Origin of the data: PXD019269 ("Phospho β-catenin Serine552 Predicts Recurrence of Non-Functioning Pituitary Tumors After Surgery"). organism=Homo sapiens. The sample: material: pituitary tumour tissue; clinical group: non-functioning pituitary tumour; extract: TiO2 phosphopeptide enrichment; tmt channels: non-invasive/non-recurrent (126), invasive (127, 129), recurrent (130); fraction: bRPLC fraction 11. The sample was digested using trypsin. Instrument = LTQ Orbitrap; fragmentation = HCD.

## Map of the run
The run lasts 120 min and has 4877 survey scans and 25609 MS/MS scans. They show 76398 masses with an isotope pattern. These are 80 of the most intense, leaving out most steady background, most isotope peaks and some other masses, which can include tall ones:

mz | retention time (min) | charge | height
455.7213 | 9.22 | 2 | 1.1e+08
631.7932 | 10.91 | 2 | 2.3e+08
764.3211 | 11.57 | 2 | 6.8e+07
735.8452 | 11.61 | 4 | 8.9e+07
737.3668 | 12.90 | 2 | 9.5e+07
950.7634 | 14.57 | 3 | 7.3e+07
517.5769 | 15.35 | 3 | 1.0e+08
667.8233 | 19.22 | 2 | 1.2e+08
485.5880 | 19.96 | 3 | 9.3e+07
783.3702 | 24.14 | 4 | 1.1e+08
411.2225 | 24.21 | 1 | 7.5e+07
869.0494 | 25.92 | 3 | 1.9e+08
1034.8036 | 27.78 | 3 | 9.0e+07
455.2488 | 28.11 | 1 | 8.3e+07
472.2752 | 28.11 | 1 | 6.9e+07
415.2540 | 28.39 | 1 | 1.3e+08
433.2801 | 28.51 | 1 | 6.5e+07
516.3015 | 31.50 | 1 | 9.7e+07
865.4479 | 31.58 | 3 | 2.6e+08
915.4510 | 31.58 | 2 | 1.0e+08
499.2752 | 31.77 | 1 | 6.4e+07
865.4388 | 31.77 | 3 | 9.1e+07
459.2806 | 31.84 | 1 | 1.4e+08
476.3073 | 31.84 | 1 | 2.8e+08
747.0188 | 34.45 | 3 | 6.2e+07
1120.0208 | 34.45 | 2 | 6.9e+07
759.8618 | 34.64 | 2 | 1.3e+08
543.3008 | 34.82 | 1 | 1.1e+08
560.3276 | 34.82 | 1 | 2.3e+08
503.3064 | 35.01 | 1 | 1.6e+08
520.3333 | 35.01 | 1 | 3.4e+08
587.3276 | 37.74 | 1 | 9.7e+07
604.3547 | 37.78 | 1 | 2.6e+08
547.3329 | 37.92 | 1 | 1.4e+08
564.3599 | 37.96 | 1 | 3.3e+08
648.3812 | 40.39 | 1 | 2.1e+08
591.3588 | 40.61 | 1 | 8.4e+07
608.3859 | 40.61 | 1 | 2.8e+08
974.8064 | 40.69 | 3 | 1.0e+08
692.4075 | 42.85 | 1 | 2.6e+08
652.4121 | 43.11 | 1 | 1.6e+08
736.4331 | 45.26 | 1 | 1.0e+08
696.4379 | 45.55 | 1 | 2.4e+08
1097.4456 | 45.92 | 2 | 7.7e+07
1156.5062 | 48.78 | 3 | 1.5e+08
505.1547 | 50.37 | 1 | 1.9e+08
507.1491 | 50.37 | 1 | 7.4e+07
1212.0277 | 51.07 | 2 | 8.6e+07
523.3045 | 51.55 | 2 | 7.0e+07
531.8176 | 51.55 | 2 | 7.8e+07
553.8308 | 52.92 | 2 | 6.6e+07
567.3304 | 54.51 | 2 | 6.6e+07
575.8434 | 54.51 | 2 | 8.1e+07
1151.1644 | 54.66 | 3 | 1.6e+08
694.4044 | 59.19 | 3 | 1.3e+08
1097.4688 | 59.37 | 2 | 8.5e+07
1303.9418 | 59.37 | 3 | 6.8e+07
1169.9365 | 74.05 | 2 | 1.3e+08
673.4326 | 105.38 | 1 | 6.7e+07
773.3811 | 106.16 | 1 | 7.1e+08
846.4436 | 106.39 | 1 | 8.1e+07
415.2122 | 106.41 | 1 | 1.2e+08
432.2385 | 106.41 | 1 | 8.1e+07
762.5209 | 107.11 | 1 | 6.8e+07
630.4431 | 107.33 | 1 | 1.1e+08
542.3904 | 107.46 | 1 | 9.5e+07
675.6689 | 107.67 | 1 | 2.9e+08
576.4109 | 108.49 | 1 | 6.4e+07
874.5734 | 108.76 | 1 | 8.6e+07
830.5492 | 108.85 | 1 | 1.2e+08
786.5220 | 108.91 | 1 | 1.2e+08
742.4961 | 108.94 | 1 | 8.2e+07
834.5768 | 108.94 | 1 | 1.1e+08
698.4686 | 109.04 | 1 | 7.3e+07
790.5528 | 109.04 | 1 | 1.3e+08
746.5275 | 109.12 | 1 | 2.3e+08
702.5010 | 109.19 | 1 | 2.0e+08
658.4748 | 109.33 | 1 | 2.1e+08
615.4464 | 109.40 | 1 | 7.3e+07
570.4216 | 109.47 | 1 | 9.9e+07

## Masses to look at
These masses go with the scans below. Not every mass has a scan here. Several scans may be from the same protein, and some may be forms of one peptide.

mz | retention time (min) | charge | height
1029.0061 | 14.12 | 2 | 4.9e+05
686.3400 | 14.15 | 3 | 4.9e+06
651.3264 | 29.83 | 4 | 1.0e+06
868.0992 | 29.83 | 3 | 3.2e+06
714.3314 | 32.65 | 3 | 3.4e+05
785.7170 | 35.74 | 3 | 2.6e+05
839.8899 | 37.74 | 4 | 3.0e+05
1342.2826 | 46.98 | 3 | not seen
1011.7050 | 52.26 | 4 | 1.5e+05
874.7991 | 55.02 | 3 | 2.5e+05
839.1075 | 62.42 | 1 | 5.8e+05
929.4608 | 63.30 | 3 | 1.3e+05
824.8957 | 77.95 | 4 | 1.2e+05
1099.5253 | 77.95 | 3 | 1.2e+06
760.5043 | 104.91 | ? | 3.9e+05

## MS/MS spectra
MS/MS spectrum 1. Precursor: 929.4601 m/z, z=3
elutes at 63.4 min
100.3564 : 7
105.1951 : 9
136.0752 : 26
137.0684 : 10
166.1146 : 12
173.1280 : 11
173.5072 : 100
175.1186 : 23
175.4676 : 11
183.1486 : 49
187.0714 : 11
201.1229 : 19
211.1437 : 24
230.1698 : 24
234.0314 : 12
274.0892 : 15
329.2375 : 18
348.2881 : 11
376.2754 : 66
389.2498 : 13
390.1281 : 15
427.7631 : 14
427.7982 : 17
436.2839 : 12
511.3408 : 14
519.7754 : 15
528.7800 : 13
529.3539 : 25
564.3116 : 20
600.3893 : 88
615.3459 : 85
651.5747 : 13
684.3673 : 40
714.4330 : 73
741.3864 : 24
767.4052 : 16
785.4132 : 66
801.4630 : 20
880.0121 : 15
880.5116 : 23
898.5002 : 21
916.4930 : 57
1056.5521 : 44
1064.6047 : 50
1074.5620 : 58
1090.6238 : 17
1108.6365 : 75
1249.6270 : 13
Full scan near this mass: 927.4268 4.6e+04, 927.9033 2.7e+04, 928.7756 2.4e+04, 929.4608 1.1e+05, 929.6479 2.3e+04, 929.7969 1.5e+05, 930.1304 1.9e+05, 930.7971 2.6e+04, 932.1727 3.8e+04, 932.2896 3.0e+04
Top candidate: (tmt)-VSLANSNGTVEYDPLLTS(ph)PETLR isolated at M+1
Conf.: moderate, 80%
Next best: (tmt)-VSLANSN(deam)GT(ph)VEYDPLLTSPETLR, very low, 5%
Source protein: Copper-transporting ATPase 1 (ATP7A, Q04656)
Annotated peaks for the leading candidate: {"136.0752": "immonium Y", "173.1280": "SL-CO internal", "175.1186": "y1", "183.1486": "PL-CO internal", "201.1229": "SL internal", "211.1437": "PL internal", "230.1698": "tag ion", "329.2375": "b1", "389.2498": "y3", "511.3408": "b3-H2O", "529.3539": "b3", "600.3893": "b4", "615.3459": "y5", "684.3673": "y6-H3PO4", "714.4330": "b5", "785.4132": "y7-H3PO4", "801.4630": "b6", "1056.5521": "b9-NH3", "1108.6365": "y10-H3PO4"}

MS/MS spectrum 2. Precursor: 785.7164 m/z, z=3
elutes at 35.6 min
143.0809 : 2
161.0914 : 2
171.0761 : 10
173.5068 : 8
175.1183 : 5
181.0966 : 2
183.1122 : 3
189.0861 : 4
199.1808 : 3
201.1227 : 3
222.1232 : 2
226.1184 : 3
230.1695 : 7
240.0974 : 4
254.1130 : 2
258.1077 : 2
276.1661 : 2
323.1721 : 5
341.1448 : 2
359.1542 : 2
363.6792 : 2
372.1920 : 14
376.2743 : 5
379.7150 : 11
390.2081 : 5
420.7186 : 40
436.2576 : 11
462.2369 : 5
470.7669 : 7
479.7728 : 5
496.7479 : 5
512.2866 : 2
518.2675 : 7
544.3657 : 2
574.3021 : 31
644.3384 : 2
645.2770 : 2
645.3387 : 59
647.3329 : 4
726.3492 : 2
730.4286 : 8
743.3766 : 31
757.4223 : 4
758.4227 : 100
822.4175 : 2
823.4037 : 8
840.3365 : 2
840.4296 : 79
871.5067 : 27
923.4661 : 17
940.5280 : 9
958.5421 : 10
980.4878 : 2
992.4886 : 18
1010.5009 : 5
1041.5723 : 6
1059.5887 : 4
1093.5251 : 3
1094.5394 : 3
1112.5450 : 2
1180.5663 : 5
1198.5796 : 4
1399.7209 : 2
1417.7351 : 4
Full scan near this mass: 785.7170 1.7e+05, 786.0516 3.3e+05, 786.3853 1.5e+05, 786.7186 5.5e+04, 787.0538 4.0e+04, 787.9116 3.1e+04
Top candidate: (tmt)-AGTDALLSTSTST(ph)PPQQNTR
Conf.: high, 95%
Next best: none
Source protein: Tau-tubulin kinase 1 (TTBK1, Q5TCY1)
Annotated peaks: {"161.0914": "ST-CO internal", "171.0761": "ST-H2O internal", "175.1183": "y1", "183.1122": "LS-H2O internal", "189.0861": "ST internal", "201.1227": "LS internal", "226.1184": "PQ internal", "230.1695": "tag ion", "276.1661": "y2", "323.1721": "PPQ internal", "363.6792": "y6-NH3++", "372.1920": "y6++", "390.2081": "y3", "420.7186": "y7++", "462.2369": "y8-H3PO4++", "518.2675": "y4", "574.3021": "b4", "645.3387": "b5", "726.3492": "y6-NH3", "730.4286": "a6", "743.3766": "y6", "758.4227": "b6", "822.4175": "y7-H2O", "823.4037": "y7-NH3", "840.4296": "y7", "871.5067": "b7", "923.4661": "y8-H3PO4", "940.5280": "b8-H2O", "958.5421": "b8", "1010.5009": "y9-H3PO4", "1041.5723": "b9-H2O", "1059.5887": "b9", "1198.5796": "y11-H3PO4", "1417.7351": "b13-H3PO4"}

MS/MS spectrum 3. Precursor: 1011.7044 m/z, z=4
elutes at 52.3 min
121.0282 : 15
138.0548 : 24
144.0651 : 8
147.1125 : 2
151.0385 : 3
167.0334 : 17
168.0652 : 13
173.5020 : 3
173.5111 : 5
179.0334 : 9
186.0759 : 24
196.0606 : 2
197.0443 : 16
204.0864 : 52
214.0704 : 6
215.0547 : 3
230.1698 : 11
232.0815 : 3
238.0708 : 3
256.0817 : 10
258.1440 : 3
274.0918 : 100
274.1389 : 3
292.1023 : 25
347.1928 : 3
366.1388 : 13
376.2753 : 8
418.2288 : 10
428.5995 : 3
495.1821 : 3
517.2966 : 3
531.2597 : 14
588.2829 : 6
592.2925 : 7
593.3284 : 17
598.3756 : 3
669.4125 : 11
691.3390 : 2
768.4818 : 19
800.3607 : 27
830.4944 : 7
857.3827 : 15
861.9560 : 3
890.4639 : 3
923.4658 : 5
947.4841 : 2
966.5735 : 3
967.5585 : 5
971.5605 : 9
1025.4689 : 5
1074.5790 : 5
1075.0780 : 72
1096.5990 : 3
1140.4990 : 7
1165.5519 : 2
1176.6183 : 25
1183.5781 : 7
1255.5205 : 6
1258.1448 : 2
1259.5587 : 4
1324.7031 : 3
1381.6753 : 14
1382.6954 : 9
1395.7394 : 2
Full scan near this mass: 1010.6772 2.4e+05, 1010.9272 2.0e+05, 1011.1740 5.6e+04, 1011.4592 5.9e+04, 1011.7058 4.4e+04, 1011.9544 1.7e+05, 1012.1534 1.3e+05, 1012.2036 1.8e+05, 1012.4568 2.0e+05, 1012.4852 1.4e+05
Top candidate: (tmt)-GPTLAVPTPYGC(cam)IGC(cam)K(tmt), carrying O-linked sugar of composition HexNAc2Hex2NeuAc4 (+1894.646 Da) at an undetermined site
Conf.: high, 90%
Next best: none
Source protein: Melatonin-related receptor (GPR50, Q13585)
Annotated peaks: {"138.0548": "HexNAc fragment oxonium", "144.0651": "HexNAc fragment oxonium", "168.0652": "HexNAc-2H2O oxonium", "186.0759": "HexNAc-H2O oxonium", "204.0864": "HexNAc oxonium", "230.1698": "tag ion", "274.0918": "NeuAc-H2O oxonium", "292.1023": "NeuAc oxonium", "366.1388": "HexHexNAc oxonium", "376.2753": "y1", "592.2925": "y8++", "593.3284": "y3", "598.3756": "b4", "669.4125": "b5", "691.3390": "y10++", "768.4818": "b6", "923.4658": "y6", "966.5735": "b8", "1075.0780": "Y0++", "1176.6183": "Y1++", "1183.5781": "y8", "1381.6753": "y10"}

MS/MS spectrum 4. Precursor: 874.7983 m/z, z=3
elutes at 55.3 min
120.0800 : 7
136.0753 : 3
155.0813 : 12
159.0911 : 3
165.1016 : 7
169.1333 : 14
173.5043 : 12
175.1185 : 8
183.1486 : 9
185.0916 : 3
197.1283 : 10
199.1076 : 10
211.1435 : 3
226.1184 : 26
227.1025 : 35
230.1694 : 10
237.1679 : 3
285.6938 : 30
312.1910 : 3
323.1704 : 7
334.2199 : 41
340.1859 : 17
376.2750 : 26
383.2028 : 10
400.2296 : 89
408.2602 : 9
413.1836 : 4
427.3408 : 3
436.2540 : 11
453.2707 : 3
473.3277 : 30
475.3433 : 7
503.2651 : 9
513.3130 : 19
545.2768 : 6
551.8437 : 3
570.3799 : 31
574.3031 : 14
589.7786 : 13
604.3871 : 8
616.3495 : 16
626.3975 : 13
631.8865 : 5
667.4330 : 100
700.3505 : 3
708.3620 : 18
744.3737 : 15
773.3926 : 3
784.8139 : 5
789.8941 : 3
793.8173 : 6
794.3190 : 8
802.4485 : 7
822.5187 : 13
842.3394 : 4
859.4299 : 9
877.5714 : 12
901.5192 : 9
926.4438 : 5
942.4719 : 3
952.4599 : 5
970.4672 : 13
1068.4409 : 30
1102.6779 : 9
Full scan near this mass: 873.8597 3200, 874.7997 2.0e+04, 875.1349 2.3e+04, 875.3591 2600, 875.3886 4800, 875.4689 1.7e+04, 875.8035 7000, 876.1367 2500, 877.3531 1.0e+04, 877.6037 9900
Top candidate: (tmt)-ATGDTS(ph)PEPELLPGAPLPPPK(tmt)
Conf.: moderate, 65%
Next best: (tmt)-ATGDT(ph)SPEPELLPGAPLPPPK(tmt), very low, 20%
The site of the modification is ambiguous.
Source protein: Eukaryotic translation initiation factor 3 subunit G (EIF3G, O75821)
Annotated peaks for the leading candidate: {"155.0813": "PG internal", "183.1486": "LP-CO internal", "199.1076": "PE-CO internal", "211.1435": "LP internal", "226.1184": "PGA internal", "227.1025": "PE internal", "230.1694": "tag ion", "237.1679": "y2++", "285.6938": "y3++", "323.1704": "PGAP internal", "334.2199": "y4++", "340.1859": "PEL internal", "376.2750": "y1", "436.2540": "PGAPL internal", "453.2707": "PELL internal", "473.3277": "y2", "551.8437": "y9++", "570.3799": "y3", "574.3031": "b4", "667.4330": "y4", "744.3737": "b6-H3PO4", "877.5714": "y6", "970.4672": "b8-H3PO4", "1068.4409": "b8", "1102.6779": "y9"}

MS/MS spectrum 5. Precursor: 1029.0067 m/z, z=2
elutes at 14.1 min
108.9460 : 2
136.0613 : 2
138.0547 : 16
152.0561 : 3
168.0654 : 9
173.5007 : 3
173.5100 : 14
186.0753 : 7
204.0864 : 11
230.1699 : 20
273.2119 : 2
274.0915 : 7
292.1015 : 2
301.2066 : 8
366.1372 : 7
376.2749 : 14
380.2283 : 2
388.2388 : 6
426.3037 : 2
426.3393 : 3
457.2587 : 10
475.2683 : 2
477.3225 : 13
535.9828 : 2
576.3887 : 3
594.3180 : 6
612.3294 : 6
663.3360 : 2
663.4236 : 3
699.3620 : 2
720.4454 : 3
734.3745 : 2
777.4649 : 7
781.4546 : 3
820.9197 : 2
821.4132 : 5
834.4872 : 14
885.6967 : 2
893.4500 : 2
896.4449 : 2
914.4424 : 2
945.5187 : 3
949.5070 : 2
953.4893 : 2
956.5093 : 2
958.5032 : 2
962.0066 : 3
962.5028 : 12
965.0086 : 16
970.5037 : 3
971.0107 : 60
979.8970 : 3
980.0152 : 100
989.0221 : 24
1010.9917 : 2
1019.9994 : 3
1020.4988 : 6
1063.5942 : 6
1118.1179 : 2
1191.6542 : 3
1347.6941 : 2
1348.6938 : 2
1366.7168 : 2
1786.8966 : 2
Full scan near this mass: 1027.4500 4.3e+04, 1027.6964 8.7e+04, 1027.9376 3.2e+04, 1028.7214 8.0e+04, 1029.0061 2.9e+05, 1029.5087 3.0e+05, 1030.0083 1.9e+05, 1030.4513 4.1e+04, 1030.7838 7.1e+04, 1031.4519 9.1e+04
Top candidate: (tmt)-ASSHSS(ph)QTQGGGSVTK(tmt)
Conf.: high, 95%
Next best: none
Source protein: Prelamin-A/C (LMNA, P02545)
Annotated peaks: {"230.1699": "tag ion", "273.2119": "a1", "301.2066": "b1", "376.2749": "y1", "388.2388": "b2", "457.2587": "b3-H2O", "475.2683": "b3", "477.3225": "y2", "576.3887": "y3", "594.3180": "b4-H2O", "612.3294": "b4", "663.4236": "y4", "699.3620": "b5", "720.4454": "y5", "777.4649": "y6", "834.4872": "y7", "896.4449": "b7-H3PO4", "945.5187": "y8-NH3", "980.0152": "precursor-H3PO4++", "1019.9994": "precursor-H2O++", "1020.4988": "precursor-NH3++", "1063.5942": "y9", "1191.6542": "y10", "1347.6941": "y12-H3PO4", "1348.6938": "y12-H3PO4 isotope"}

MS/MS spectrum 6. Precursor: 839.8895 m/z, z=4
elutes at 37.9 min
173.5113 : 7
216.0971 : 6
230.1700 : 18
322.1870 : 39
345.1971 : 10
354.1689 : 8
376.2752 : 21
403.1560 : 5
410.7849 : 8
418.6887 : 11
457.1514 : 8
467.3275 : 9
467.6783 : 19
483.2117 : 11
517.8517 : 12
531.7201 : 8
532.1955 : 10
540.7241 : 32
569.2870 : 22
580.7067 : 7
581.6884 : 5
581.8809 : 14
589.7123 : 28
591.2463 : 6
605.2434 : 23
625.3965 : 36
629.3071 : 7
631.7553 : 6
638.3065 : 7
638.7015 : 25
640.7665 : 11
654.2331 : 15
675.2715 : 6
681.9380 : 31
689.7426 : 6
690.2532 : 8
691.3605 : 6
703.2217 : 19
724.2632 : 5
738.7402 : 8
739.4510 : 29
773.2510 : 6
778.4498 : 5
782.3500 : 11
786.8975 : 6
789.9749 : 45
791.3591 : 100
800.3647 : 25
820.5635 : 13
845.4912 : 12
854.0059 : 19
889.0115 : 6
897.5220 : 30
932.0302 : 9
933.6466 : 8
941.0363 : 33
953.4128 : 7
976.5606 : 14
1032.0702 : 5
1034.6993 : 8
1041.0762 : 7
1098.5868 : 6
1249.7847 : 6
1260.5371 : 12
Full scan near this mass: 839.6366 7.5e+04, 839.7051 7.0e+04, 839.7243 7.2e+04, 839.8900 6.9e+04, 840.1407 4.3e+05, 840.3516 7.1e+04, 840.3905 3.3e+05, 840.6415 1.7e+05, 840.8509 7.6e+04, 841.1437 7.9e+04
Top candidate: (tmt)-DSHS(ph)S(ph)EEDEASSQTDLSQTISK(tmt)K(tmt)
Conf.: high, 95%
Next best: none
Source protein: Torsin-1A-interacting protein 1 (TOR1AIP1, Q5JTV8)
Annotated peaks: {"216.0971": "SQ internal", "230.1700": "tag ion", "345.1971": "b1", "376.2752": "y1", "403.1560": "b5-H3PO4++", "410.7849": "y3++", "467.3275": "y4++", "467.6783": "b6-H3PO4++", "517.8517": "y5++", "532.1955": "b7-H3PO4++", "569.2870": "b3", "581.8809": "y6++", "589.7123": "b8-H3PO4++", "625.3965": "y7++", "638.3065": "b4-H3PO4", "638.7015": "b8++", "654.2331": "b9-H3PO4++", "681.9380": "y8++", "703.2217": "b9++", "738.7402": "b10++", "739.4510": "y9++", "773.2510": "b11-H2O++", "789.9749": "y10++", "820.5635": "y3", "845.4912": "y11-NH3++", "854.0059": "y11++", "889.0115": "y12-NH3++", "897.5220": "y12++", "932.0302": "y13-H2O++", "933.6466": "y4", "941.0363": "y13++", "976.5606": "y14++", "1032.0702": "y15-H2O++", "1034.6993": "y5", "1041.0762": "y15++", "1098.5868": "y16++", "1249.7847": "y7"}

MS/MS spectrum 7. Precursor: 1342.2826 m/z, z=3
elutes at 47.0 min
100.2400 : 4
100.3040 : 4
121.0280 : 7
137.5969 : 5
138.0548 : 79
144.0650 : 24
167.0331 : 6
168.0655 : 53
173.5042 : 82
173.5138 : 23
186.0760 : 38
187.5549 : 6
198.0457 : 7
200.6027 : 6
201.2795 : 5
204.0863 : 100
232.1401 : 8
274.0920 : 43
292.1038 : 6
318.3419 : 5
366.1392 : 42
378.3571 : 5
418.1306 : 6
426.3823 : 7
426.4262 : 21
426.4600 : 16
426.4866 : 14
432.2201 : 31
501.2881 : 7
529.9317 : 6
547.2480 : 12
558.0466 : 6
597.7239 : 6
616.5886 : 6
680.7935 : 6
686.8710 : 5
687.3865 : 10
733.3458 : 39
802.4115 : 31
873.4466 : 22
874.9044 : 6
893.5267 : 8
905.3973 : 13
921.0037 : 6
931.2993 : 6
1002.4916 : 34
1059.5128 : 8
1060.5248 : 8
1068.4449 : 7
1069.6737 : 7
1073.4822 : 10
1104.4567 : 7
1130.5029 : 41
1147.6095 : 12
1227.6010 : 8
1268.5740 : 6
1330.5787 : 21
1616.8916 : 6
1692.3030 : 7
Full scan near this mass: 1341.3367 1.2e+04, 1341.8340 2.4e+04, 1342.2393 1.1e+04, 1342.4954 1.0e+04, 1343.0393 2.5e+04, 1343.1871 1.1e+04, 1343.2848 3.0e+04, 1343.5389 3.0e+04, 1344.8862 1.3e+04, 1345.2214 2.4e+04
Top candidate: (tmt)-VGDSVDAEGPAGDSVDAEGPLGDNIQAEGPAGDSVDAEGR
Conf.: high, 90%
Next best: none
Source protein: Chloride intracellular channel protein 6 (CLIC6, Q96NY7)
Annotated peaks: {"232.1401": "y2", "432.2201": "y4", "501.2881": "b3", "547.2480": "y5", "687.3865": "b5", "733.3458": "y7", "802.4115": "b6", "873.4466": "b7", "905.3973": "y9", "1002.4916": "b8", "1059.5128": "b9", "1060.5248": "b9 isotope", "1073.4822": "y11", "1130.5029": "y12", "1227.6010": "b11", "1330.5787": "y14"}

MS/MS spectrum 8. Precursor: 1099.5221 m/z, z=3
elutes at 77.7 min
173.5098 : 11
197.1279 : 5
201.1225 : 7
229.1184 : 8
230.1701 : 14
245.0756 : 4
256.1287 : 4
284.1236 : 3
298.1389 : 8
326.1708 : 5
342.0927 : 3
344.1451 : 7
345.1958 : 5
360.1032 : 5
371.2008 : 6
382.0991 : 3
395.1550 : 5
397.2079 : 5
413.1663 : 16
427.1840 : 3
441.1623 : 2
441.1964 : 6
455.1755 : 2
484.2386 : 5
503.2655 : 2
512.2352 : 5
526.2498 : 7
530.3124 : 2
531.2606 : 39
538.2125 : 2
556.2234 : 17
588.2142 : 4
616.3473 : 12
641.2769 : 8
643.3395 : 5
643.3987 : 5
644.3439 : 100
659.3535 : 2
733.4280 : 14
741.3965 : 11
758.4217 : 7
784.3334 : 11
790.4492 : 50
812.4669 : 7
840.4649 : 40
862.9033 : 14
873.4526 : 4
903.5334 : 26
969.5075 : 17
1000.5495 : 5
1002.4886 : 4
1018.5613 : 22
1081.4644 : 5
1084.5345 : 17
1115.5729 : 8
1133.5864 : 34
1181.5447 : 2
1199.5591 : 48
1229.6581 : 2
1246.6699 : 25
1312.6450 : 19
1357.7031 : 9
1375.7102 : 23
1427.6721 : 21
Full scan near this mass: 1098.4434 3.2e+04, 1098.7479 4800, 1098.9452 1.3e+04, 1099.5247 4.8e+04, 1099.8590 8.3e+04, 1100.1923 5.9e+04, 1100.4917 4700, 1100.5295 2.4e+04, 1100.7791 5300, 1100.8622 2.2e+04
Top candidate: (tmt)-DGELPVEDDIDLS(ph)DVELDDLGK(tmt)DEL
Conf.: very high, 99%
Next best: none
Source protein: Protein disulfide-isomerase A6 (PDIA6, Q15084)
Annotated peaks: {"197.1279": "PV internal", "201.1225": "VE-CO internal", "229.1184": "VE internal", "230.1701": "tag ion", "245.0756": "ED internal", "326.1708": "PVE internal", "342.0927": "EDD-H2O internal", "344.1451": "VED internal", "345.1958": "b1", "360.1032": "EDD internal", "382.0991": "S(ph)DV internal", "397.2079": "GELP internal", "441.1964": "PVED internal", "503.2655": "a3", "530.3124": "GK(tmt)D internal", "531.2606": "b3", "556.2234": "PVEDD internal", "616.3473": "a4", "643.3987": "DLGK(tmt) internal", "644.3439": "b4", "659.3535": "GK(tmt)DE internal", "733.4280": "y4", "741.3965": "b5", "790.4492": "y5", "812.4669": "a6", "840.4649": "b6", "903.5334": "y6", "969.5075": "b7", "1000.5495": "y7-H2O", "1018.5613": "y7", "1084.5345": "b8", "1115.5729": "y8-H2O", "1133.5864": "y8", "1181.5447": "b9-H2O", "1199.5591": "b9", "1246.6699": "y9", "1312.6450": "b10", "1357.7031": "y10-H2O", "1375.7102": "y10", "1427.6721": "b11"}

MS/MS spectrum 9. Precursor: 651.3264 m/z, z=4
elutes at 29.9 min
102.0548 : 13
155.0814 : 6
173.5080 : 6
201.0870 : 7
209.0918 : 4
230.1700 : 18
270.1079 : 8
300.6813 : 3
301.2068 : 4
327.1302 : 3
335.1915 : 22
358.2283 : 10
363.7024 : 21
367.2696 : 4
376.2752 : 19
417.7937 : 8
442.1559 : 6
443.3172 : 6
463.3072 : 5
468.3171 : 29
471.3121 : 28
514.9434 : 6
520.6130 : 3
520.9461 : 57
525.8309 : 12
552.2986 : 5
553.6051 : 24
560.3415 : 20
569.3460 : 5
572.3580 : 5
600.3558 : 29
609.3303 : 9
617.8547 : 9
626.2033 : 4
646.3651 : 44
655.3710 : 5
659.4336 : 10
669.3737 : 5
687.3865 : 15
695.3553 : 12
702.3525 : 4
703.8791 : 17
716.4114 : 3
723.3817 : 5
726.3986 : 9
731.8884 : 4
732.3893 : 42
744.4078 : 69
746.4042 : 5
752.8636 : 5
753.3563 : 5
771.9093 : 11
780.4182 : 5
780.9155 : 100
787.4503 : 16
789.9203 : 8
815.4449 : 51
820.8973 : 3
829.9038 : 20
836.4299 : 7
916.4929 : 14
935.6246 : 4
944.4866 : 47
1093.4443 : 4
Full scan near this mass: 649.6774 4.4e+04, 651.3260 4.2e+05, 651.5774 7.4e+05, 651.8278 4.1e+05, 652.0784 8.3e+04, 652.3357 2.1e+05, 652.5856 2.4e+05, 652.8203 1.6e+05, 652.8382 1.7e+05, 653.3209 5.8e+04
Top candidate: (tmt)-AGLESGAEPGDGDS(ph)DTTK(tmt)K(tmt)
Conf.: very high, 99%
Next best: none
Source protein: H/ACA ribonucleoprotein complex subunit DKC1 (DKC1, O60832)
Annotated peaks: {"102.0548": "immonium E", "155.0814": "PG internal", "201.0870": "AE internal", "230.1700": "tag ion", "270.1079": "PGD internal", "301.2068": "b1", "327.1302": "PGDG internal", "358.2283": "b2", "367.2696": "y2++", "376.2752": "y1", "417.7937": "y3++", "442.1559": "PGDGD internal", "443.3172": "a3", "468.3171": "y4++", "471.3121": "b3", "525.8309": "y5++", "553.6051": "y11+++", "560.3415": "y6-H3PO4++", "572.3580": "a4", "600.3558": "b4", "609.3303": "y6++", "617.8547": "y7-H3PO4++", "646.3651": "y8-H3PO4++", "669.3737": "b5-H2O", "687.3865": "b5", "695.3553": "y8++", "703.8791": "y9-H3PO4++", "716.4114": "a6", "726.3986": "b6-H2O", "732.3893": "y10-H3PO4++", "744.4078": "b6", "752.8636": "y9++", "780.9155": "y11-H3PO4++", "787.4503": "a7", "815.4449": "b7", "820.8973": "y11-H2O++", "829.9038": "y11++", "916.4929": "a8", "935.6246": "y4", "944.4866": "b8"}

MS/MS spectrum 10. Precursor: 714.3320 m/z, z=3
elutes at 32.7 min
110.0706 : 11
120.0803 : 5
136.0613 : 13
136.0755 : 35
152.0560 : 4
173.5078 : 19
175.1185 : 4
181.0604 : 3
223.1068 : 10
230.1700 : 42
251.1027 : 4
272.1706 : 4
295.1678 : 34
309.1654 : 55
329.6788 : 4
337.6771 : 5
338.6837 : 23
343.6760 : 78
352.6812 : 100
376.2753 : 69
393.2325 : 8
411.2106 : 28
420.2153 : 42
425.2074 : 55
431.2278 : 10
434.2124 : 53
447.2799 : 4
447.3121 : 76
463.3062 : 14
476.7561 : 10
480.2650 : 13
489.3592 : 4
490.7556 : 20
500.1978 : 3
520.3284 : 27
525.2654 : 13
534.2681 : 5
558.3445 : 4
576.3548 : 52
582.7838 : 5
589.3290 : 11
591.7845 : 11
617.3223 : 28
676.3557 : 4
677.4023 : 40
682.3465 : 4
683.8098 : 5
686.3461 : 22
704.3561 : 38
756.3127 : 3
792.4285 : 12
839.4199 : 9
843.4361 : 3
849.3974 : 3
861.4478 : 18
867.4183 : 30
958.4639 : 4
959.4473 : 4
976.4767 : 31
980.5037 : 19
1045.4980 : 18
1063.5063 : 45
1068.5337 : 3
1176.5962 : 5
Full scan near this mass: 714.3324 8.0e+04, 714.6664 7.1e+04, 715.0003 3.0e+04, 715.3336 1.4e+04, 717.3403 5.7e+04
Top candidate: (tmt)-YSHSYLSDS(ph)DTEAK(tmt)
Conf.: very high, 99%
Next best: none
Source protein: Unconventional myosin-XVIIIa (MYO18A, Q92614)
Annotated peaks: {"110.0706": "immonium H", "136.0755": "immonium Y", "223.1068": "SY-CO internal", "230.1700": "tag ion", "251.1027": "SY internal", "309.1654": "b3++", "343.6760": "b4-H2O++", "352.6812": "b4++", "376.2753": "y1", "393.2325": "b1", "425.2074": "b5-H2O++", "431.2278": "y6-H3PO4++", "434.2124": "b5++", "447.3121": "y2", "480.2650": "b2", "490.7556": "b6++", "525.2654": "b7-H2O++", "534.2681": "b7++", "558.3445": "y3-H2O", "576.3548": "y3", "582.7838": "b8-H2O++", "589.3290": "a3", "591.7845": "b8++", "617.3223": "b3", "676.3557": "a4", "677.4023": "y4", "683.8098": "b10-H3PO4++", "686.3461": "b4-H2O", "704.3561": "b4", "792.4285": "y5", "839.4199": "a5", "861.4478": "y6-H3PO4", "867.4183": "b5", "976.4767": "y7-H3PO4", "980.5037": "b6", "1063.5063": "y8-H3PO4", "1176.5962": "y9-H3PO4"}

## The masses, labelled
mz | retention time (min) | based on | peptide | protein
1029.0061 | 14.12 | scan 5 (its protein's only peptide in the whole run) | (tmt)-ASSHSS(ph)QTQGGGSVTK(tmt) | LMNA (rests on one peptide)
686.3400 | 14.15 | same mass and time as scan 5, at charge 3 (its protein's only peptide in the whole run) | (tmt)-ASSHSS(ph)QTQGGGSVTK(tmt) | LMNA (rests on one peptide)
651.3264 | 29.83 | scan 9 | (tmt)-AGLESGAEPGDGDS(ph)DTTK(tmt)K(tmt) | DKC1
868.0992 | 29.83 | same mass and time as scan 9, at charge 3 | (tmt)-AGLESGAEPGDGDS(ph)DTTK(tmt)K(tmt) | DKC1
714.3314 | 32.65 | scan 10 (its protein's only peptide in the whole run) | (tmt)-YSHSYLSDS(ph)DTEAK(tmt) | MYO18A (rests on one peptide)
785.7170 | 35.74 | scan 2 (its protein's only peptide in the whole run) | (tmt)-AGTDALLSTSTST(ph)PPQQNTR | TTBK1 (rests on one peptide)
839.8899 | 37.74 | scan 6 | (tmt)-DSHS(ph)S(ph)EEDEASSQTDLSQTISK(tmt)K(tmt) | TOR1AIP1
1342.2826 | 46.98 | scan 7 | (tmt)-VGDSVDAEGPAGDSVDAEGPLGDNIQAEGPAGDSVDAEGR | CLIC6
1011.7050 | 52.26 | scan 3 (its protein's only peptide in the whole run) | (tmt)-GPTLAVPTPYGC(cam)IGC(cam)K(tmt), carrying O-linked sugar of composition HexNAc2Hex2NeuAc4 (+1894.646 Da) at an undetermined site | GPR50 (rests on one peptide)
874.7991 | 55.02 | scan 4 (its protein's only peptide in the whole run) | (tmt)-ATGDTS(ph)PEPELLPGAPLPPPK(tmt) (site uncertain) | EIF3G (rests on one peptide)
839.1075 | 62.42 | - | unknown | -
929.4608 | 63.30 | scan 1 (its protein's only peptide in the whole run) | (tmt)-VSLANSNGTVEYDPLLTS(ph)PETLR isolated at M+1 (modification uncertain) | ATP7A (rests on one peptide)
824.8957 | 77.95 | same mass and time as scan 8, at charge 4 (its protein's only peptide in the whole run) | (tmt)-DGELPVEDDIDLS(ph)DVELDDLGK(tmt)DEL | PDIA6 (rests on one peptide)
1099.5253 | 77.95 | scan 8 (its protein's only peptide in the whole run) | (tmt)-DGELPVEDDIDLS(ph)DVELDDLGK(tmt)DEL | PDIA6 (rests on one peptide)
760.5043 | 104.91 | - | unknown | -